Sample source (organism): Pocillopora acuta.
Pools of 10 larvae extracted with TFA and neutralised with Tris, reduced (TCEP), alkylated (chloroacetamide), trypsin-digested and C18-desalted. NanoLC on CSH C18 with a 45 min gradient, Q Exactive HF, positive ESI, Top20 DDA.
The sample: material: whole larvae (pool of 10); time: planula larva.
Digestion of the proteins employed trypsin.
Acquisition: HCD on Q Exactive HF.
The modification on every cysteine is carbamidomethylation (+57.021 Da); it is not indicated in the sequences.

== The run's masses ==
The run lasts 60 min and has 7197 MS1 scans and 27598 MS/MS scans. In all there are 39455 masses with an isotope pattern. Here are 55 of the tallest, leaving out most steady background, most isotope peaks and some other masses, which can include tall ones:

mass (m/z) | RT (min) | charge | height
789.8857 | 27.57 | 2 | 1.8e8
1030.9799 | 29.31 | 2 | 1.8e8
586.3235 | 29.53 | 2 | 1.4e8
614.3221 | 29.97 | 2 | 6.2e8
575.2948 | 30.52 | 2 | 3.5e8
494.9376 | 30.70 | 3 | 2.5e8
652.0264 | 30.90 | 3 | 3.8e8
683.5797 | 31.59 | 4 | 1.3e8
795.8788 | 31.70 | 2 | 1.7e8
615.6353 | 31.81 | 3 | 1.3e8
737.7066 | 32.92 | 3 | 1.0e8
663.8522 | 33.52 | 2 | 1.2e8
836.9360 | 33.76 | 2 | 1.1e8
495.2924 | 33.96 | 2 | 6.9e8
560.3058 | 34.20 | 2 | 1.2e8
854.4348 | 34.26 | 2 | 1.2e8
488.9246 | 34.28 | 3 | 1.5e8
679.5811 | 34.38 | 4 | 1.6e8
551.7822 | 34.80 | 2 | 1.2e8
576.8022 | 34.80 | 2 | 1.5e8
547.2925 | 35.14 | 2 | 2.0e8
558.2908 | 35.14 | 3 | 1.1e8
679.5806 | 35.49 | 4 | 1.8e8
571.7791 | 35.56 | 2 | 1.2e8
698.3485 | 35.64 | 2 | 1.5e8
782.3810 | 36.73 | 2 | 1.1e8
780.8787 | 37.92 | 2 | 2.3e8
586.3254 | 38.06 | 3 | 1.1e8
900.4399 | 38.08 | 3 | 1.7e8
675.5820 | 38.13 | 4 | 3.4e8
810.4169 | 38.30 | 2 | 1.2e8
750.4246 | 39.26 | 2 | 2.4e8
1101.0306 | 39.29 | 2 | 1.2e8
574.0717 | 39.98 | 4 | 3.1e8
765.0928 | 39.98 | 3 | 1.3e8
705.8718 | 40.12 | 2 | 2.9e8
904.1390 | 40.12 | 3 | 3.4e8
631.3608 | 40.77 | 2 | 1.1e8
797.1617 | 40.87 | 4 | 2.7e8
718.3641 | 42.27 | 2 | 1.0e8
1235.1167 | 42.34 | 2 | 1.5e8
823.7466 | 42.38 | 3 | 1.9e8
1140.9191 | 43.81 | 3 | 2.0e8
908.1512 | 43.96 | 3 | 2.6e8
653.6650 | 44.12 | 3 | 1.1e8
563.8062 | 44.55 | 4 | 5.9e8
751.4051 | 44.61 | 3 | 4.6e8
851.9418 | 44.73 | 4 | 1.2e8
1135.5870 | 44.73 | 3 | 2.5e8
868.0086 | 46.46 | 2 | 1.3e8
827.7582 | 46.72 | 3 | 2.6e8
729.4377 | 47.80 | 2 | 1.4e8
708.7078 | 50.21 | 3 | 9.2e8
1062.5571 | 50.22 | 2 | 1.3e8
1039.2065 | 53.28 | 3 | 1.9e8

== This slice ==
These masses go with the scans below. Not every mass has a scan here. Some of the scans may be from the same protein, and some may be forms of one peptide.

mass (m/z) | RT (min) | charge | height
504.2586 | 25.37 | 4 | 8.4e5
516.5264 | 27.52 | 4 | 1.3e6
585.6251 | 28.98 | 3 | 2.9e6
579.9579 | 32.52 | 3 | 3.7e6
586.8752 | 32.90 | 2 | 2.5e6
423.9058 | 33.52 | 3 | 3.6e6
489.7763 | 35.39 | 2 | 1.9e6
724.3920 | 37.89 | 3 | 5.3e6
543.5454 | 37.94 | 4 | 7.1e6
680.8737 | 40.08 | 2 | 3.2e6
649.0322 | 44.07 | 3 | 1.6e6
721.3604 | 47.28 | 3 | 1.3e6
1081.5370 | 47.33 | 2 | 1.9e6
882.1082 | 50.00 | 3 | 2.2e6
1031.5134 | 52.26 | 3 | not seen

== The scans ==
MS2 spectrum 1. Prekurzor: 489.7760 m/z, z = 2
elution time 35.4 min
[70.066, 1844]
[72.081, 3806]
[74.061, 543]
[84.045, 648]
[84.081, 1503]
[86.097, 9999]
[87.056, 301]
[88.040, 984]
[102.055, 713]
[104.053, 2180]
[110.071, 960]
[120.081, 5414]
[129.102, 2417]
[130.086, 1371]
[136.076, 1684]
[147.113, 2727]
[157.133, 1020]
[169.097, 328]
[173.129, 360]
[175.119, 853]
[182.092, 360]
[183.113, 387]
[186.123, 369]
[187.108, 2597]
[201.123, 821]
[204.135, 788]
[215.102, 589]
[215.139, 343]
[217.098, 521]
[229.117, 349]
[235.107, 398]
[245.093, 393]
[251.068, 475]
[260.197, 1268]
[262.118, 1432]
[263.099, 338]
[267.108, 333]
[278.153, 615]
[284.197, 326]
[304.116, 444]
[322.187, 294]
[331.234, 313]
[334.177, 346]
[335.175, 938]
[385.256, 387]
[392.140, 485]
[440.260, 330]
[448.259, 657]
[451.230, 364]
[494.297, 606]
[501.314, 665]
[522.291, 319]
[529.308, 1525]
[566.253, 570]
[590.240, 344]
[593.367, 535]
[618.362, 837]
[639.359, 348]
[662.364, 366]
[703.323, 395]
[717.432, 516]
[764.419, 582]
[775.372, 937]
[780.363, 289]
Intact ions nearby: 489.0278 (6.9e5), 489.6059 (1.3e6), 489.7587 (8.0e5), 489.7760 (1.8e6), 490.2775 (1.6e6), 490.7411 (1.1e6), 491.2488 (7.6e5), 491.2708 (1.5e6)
Ranking: {"FNVGIIMGK": "near certain"}
Marked peaks: Imm-L/I = 86.097 | Imm-F = 120.081 | Imm-V = 72.081 | y1 = 147.113 | y2-NH3 = 187.108 | y1-H2O = 129.102 | Imm-M = 104.053 | Imm-K-NH3 = 84.081 | b2 = 262.118 | y1-NH3 = 130.086 | y3 = 335.175 | y6 = 618.362 | y2 = 204.135 | y4 = 448.259 | y7 = 717.432 | b2-NH3 = 245.093 | y2-H2O = 186.123 | int GII = 284.197 | Imm-N = 87.056

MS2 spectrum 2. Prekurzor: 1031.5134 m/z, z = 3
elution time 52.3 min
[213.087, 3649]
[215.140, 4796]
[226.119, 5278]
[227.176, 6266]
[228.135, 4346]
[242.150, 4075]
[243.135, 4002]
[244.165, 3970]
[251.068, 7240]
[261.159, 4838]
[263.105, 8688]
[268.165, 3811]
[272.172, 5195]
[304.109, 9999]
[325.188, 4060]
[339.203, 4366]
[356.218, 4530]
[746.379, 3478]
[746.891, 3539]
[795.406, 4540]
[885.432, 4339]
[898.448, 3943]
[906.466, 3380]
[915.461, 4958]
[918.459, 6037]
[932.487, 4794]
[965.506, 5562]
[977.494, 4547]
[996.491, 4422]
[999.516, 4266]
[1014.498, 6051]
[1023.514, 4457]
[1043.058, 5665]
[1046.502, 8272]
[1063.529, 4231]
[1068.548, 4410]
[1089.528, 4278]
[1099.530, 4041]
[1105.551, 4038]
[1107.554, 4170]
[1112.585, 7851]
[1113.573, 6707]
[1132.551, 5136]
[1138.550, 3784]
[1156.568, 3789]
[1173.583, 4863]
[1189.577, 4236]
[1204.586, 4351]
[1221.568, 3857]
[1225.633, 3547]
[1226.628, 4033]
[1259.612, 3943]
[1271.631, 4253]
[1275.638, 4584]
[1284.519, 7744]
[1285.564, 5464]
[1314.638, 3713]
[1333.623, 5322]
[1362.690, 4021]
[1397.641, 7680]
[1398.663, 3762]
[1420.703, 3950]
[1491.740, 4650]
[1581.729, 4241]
Ranking: no reliable match

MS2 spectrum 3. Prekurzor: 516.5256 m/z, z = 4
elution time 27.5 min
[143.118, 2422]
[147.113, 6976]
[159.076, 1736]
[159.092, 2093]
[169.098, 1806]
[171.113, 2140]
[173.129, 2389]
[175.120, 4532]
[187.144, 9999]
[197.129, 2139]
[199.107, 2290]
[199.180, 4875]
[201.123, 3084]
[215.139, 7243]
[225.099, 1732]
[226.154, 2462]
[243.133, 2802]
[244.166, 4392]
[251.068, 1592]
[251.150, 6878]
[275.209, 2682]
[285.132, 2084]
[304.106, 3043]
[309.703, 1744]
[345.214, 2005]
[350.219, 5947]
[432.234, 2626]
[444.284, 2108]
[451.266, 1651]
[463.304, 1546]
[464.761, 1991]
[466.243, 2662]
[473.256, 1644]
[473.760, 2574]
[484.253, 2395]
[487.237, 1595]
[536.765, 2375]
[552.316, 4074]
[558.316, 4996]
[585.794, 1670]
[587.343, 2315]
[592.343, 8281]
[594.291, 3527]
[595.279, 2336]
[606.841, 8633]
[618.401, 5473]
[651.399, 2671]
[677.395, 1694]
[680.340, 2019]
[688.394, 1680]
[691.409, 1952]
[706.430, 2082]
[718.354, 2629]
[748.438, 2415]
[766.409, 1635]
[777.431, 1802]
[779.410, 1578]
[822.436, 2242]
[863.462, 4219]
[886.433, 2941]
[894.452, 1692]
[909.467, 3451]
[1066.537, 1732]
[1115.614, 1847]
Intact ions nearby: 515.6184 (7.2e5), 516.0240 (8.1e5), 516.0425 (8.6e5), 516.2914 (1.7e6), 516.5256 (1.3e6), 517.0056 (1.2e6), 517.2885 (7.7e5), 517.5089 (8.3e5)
Ranking: {"FHKPGENYLTPAYVVTPK with an M+2 precursor": "very likely"}
Marked peaks: y1 = 147.113 | y2 = 244.166 | b10^2 = 594.291 | b16^2 = 909.467 | y2-H2O = 226.154 | y4 = 444.284 | b2 = 285.132 | y3 = 345.214 | y6-H2O = 688.394 | b10-NH3^2 = 585.794 | b8^2 = 487.237

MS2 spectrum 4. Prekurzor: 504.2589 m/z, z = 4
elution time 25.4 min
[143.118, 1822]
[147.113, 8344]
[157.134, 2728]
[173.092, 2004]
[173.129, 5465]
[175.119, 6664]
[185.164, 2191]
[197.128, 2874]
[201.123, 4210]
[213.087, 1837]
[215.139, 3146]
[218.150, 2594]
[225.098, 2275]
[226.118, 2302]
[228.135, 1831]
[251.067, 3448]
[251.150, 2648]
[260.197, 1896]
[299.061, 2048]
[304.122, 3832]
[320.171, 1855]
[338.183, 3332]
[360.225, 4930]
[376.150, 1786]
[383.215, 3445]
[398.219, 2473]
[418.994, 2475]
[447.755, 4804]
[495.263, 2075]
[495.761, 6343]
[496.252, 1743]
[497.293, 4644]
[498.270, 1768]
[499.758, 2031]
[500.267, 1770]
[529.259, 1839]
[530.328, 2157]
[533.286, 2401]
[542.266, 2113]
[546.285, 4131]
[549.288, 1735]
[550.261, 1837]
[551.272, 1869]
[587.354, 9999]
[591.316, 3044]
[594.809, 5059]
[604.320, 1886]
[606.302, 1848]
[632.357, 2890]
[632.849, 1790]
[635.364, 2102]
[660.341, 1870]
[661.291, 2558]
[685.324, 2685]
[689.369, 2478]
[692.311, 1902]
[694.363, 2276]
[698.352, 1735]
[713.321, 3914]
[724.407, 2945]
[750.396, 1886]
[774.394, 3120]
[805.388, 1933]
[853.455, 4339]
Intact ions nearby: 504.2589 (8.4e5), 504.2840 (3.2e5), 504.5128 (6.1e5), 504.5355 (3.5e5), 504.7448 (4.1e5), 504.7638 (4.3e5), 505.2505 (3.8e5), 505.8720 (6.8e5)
Ranking: {"LSHPDYIPTHEDILHAR": "near certain"}
Marked peaks: y1 = 175.119 | y8^2 = 495.761 | a2 = 173.129 | y10^2 = 594.809 | y7 = 853.455 | b2 = 201.123 | y9^2 = 546.285 | b6 = 713.321 | y3 = 383.215 | b3 = 338.183 | y6 = 724.407 | parent-H2O^4 = 499.758 | b3-H2O = 320.171 | b5 = 550.261 | int PDY = 376.150

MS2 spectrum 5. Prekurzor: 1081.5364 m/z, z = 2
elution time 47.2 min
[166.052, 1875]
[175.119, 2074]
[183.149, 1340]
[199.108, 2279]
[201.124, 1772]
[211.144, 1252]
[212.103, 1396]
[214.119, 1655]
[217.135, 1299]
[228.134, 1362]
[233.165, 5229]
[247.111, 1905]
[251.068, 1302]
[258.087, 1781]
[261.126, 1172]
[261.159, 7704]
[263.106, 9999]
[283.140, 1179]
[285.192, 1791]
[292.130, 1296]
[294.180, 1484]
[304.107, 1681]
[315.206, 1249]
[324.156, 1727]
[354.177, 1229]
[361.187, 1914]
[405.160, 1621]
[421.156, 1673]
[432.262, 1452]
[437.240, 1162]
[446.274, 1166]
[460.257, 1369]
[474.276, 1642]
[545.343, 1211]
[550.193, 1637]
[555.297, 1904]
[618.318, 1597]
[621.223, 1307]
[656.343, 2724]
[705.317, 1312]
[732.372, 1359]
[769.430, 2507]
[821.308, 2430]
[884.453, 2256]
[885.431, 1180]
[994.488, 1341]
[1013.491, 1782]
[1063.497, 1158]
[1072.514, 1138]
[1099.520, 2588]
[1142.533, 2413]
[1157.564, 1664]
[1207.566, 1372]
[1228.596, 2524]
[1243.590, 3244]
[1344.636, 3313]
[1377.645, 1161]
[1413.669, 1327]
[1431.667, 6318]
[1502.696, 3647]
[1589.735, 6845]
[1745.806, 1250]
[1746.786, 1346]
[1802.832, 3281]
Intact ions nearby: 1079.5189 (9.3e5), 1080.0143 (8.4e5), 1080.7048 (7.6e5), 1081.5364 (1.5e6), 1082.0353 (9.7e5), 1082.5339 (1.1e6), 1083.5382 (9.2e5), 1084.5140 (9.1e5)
Ranking: {"IFVGGVSASTTEEDLTNFFK": "near certain"}
Marked peaks: b2 = 261.159 | y14 = 1589.735 | y12 = 1431.667 | a2 = 233.165 | y13 = 1502.696 | y11 = 1344.636 | y17 = 1802.832 | y10 = 1243.590 | y5 = 656.343 | y6 = 769.430 | y9 = 1142.533 | y7 = 884.453 | int FVGG = 361.187 | y4 = 555.297 | y8 = 1013.491 | int VGG = 214.119 | b5 = 474.276 | y2 = 294.180 | y12-H2O = 1413.669 | y16 = 1745.806 | a5 = 446.274 | parent-H2O^2 = 1072.514

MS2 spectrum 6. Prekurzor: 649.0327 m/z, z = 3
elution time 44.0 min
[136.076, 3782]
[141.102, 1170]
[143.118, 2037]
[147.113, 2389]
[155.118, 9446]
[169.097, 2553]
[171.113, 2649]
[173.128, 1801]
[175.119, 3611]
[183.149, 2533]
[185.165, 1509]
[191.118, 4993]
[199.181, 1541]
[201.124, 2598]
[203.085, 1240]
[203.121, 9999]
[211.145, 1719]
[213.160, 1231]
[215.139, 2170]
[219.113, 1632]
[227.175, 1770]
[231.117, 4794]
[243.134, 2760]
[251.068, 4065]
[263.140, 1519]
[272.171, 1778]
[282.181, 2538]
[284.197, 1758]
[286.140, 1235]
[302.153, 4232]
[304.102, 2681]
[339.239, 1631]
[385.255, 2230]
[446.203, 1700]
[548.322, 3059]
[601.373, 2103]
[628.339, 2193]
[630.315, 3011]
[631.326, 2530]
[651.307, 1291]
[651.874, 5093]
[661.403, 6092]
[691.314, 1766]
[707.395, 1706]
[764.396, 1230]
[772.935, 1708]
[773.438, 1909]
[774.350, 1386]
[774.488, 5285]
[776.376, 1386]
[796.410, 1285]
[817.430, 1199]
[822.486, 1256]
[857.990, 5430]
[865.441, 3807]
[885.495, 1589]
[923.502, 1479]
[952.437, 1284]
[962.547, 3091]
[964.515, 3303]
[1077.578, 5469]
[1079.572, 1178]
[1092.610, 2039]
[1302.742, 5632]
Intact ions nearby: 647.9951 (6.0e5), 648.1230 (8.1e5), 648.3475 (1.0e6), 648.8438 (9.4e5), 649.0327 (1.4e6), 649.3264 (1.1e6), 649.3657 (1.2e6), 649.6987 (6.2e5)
Ranking: {"VMAVLEPLKVTIQNFDK": "near certain"}
Marked peaks: a2 = 203.121 | y11 = 1302.742 | y15^2 = 857.990 | y11^2 = 651.874 | b2 = 231.117 | b3 = 302.153 | y7 = 865.441 | y8 = 964.515 | y1 = 147.113 | y9 = 1092.610 | y13^2 M+1 = 773.438 | int AVL = 284.197 | y13^2 = 772.935 | y12-H2O^2 = 707.395 | int PLK = 339.239 | y16^2 = 923.502 | y5 = 651.307 | y14^2 = 822.486 | y6 = 764.396
Another precursor seems to contribute: AFDGMILYLPR (2+), giving y1 = 175.119 | b2 = 219.113 | y2 = 272.171 | y3 = 385.255 | y4 = 548.322 | y5 = 661.403 | y6 = 774.488 | y8 = 962.547 | y9 = 1077.578

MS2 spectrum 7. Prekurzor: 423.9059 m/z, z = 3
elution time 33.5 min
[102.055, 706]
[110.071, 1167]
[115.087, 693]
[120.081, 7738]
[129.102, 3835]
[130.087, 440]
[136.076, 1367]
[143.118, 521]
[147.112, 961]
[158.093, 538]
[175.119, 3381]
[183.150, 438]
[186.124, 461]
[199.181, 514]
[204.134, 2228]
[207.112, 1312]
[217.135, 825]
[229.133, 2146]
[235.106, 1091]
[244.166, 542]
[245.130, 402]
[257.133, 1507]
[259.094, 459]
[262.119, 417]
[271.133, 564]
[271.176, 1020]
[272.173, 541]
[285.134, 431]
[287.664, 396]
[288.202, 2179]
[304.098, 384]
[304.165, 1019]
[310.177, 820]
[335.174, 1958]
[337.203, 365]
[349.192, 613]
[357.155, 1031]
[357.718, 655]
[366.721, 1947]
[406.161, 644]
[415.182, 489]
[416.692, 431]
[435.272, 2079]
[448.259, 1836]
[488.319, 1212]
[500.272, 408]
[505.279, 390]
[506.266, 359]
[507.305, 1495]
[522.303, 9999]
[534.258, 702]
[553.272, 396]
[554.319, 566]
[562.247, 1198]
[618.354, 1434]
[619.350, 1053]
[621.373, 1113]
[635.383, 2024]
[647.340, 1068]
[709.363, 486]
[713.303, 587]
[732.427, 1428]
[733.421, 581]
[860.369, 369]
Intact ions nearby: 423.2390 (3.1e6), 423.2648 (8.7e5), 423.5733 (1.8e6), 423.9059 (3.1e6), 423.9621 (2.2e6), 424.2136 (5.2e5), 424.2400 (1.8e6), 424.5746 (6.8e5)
Against scan 1, this peptide measures about 291.16 Da heavier. Recurring here: scan 1's y1, y2, y3, y4 and y6. Moved by the same mass: that scan's b2 to 553.272 (b4 here).
Ranking: {"YKFNVGIIMGK": "near certain"}
Marked peaks: Imm-F = 120.081 | y1-H2O = 129.102 | y2 = 204.134 | y3 = 335.174 | y4 = 448.259 | y6 = 618.354 | Imm-Y = 136.076 | y1 = 147.112 | b6 = 709.363 | y2-H2O = 186.124 | y1-NH3 = 130.087 | b4 = 553.272

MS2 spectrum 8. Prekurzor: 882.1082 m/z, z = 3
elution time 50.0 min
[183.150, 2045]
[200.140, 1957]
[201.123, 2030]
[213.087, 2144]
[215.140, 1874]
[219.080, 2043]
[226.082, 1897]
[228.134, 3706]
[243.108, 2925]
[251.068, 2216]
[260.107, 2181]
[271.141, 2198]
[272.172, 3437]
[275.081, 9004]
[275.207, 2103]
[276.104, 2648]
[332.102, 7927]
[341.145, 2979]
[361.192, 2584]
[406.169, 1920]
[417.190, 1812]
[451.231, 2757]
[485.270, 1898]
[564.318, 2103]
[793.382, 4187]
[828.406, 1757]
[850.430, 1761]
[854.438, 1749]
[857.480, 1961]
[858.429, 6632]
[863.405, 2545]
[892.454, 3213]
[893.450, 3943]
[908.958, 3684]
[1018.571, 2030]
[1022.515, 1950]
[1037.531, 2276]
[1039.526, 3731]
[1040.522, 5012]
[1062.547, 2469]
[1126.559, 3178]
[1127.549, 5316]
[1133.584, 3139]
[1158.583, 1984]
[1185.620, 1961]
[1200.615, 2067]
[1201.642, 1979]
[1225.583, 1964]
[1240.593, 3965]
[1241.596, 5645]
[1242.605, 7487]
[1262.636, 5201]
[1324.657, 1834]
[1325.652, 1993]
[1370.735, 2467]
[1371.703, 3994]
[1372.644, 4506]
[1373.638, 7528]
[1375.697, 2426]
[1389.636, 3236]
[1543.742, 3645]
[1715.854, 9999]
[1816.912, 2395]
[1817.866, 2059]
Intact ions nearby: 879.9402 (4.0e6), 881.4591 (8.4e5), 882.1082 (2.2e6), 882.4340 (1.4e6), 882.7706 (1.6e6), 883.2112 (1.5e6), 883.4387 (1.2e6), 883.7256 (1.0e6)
Ranking: {"NCGIGVNITPDQIEDCVEELIKK": "very likely"}
Marked peaks: y14 = 1715.854 | b2 = 275.081 | b3 = 332.102 | y14^2 = 858.429 | y10 = 1262.636 | b22-H2O^2 = 1240.593 | int GIG = 228.134 | y15^2 = 908.958 | y9 = 1133.584 | int PDQ = 341.145 | y11 = 1375.697 | y15 = 1816.912 | int GVN = 271.141 | y2 = 275.207 | y8 = 1018.571 | y21^2 = 1185.620 | y17^2 = 1022.515 | b8 = 828.406

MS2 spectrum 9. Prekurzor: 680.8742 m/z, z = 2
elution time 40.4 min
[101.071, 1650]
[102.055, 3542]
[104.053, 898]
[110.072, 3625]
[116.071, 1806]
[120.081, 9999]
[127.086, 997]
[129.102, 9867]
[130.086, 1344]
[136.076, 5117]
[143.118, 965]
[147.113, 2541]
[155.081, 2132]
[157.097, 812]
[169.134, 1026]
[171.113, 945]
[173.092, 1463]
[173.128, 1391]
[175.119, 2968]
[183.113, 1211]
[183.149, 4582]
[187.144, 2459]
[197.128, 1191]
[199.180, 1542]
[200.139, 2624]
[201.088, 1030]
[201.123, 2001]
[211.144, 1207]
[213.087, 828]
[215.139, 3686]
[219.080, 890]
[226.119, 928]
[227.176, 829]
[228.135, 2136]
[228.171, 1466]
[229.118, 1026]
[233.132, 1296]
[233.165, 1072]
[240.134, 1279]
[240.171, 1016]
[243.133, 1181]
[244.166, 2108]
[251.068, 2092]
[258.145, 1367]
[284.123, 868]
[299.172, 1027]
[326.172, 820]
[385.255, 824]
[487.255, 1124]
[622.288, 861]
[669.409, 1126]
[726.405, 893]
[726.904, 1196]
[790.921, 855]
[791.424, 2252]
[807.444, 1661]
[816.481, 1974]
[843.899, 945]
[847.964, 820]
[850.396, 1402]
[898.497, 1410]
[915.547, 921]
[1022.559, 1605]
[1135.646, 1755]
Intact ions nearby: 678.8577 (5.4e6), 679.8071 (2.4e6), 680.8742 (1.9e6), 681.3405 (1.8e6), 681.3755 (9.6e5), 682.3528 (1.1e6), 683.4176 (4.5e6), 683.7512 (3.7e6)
Ranking: {"NLAM[Oxidation]VFGPNILR": "near certain"}
Marked peaks: Imm-F = 120.081 | y1 = 175.119 | a2 = 200.139 | b2 = 228.135 | y7 = 816.481 | y6 = 669.409 | b3 = 299.172 | y8 = 915.547 | Imm-M = 104.053

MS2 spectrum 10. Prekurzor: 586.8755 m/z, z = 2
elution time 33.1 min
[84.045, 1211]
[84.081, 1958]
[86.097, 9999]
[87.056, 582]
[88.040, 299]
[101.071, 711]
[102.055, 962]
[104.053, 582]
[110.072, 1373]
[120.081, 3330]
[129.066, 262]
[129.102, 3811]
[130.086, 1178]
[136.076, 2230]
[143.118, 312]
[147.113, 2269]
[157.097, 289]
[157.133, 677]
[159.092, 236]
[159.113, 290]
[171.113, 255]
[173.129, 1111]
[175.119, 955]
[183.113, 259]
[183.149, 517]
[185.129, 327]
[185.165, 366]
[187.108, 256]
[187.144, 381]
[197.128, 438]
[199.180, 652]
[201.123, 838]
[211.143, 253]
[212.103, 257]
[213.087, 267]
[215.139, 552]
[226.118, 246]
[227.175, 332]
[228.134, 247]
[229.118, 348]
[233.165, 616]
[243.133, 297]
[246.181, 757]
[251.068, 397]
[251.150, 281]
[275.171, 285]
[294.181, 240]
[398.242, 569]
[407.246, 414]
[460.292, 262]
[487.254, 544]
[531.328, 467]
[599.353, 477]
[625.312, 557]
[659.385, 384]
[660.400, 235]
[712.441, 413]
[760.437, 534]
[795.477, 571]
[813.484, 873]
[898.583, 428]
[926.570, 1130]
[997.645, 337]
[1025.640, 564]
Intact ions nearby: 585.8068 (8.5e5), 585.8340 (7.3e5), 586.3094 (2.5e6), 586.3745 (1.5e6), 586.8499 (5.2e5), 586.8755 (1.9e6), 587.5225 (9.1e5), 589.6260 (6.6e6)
Ranking: {"RLESIITLVK with an M+1 precursor": "near certain"}
Marked peaks: Imm-L/I = 86.097 | y1-H2O = 129.102 | y1 = 147.113 | Imm-K-NH3 = 84.081 | Imm-E-H2O = 84.045 | y1-NH3 = 130.086 | b8 = 926.570 | Imm-E = 102.055 | b7 = 813.484 | y2 = 246.181 | b7-H2O = 795.477 | b7-H2O^2 = 398.242 | b9 = 1025.640 | b5 = 599.353 | b7^2 = 407.246 | b6 = 712.441 | a9 = 997.645

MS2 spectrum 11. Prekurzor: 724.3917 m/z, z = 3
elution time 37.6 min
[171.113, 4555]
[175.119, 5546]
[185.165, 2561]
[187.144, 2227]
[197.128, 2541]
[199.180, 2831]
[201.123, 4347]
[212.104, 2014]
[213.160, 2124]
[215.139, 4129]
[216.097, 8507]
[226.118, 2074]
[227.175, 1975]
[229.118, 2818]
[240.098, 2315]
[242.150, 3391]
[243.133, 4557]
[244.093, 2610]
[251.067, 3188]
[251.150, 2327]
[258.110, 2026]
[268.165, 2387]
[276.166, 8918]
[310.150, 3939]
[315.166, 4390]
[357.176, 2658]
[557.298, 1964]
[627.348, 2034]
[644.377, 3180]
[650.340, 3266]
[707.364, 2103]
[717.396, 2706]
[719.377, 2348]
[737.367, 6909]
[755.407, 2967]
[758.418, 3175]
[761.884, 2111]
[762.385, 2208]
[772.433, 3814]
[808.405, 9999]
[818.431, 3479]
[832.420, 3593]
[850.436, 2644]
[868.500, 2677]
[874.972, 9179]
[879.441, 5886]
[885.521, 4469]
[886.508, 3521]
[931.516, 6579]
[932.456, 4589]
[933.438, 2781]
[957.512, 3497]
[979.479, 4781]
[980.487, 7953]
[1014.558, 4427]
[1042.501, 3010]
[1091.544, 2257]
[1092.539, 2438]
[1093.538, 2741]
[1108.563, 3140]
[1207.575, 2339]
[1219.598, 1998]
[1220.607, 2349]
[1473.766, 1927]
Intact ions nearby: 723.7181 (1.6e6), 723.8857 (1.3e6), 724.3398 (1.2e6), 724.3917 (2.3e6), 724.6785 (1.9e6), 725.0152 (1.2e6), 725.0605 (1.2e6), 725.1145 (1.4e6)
Ranking: {"SQVLELENELELQQQQIK with an M+2 precursor": "very likely"}
Marked peaks: b2 = 216.097 | y7 = 885.521 | y8 = 1014.558 | b3 = 315.166 | y6 = 772.433 | y5 = 644.377 | b9 = 1042.501 | y6-NH3 = 755.407 | y7-NH3 = 868.500 | y5-NH3 = 627.348 | b5 = 557.298

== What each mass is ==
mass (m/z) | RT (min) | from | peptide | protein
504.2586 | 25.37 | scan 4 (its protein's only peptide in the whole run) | LSHPDYIPTHEDILHAR | Uncharacterized protein (A0A3M6U6T3) (rests on one peptide)
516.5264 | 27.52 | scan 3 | FHKPGENYLTPAYVVTPK with an M+2 precursor | Probable glutamine--tRNA ligase (A0AAU9X4Y1)
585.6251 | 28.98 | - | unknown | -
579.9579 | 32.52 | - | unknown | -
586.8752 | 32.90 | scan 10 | RLESIITLVK with an M+1 precursor | Probable glutamine--tRNA ligase (A0AAU9X4Y1)
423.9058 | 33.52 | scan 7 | YKFNVGIIMGK | Probable glutamine--tRNA ligase (A0AAU9X4Y1)
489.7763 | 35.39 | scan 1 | FNVGIIMGK | Probable glutamine--tRNA ligase (A0AAU9X4Y1)
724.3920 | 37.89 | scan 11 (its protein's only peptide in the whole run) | SQVLELENELELQQQQIK with an M+2 precursor | Uncharacterized protein (A0AAU9WHA3) (rests on one peptide)
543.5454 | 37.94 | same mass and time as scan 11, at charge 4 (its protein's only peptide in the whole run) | SQVLELENELELQQQQIK with an M+2 precursor | Uncharacterized protein (A0AAU9WHA3) (rests on one peptide)
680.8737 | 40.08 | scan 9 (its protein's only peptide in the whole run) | NLAM[Oxidation]VFGPNILR | Uncharacterized protein (A0AAU9WHA3) (rests on one peptide)
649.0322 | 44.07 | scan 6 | VMAVLEPLKVTIQNFDK | Probable glutamine--tRNA ligase (A0AAU9X4Y1)
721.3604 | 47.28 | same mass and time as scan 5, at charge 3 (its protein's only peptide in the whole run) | IFVGGVSASTTEEDLTNFFK | RRM domain-containing protein (A0A3M6TNZ9) (rests on one peptide)
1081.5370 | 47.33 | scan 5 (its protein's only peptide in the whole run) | IFVGGVSASTTEEDLTNFFK | RRM domain-containing protein (A0A3M6TNZ9) (rests on one peptide)
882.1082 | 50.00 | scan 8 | NCGIGVNITPDQIEDCVEELIKK | Probable glutamine--tRNA ligase (A0AAU9X4Y1)
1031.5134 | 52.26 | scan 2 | unknown | -

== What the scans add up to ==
- Scans 1, 3, 6, 7, 8 and 10: 6 peptides of Probable glutamine--tRNA ligase (PMEA_00017795, A0AAU9X4Y1, Pocillopora meandrina). These scans cover residues 59-68, 138-160, 170-180, 261-278 and 598-614 of its 803 residues.
- Scans 9 and 11: 2 peptides of Uncharacterized protein (PMEA_00005546, A0AAU9WHA3, Pocillopora meandrina). These scans cover residues 287-298 and 378-395 of its 451 residues.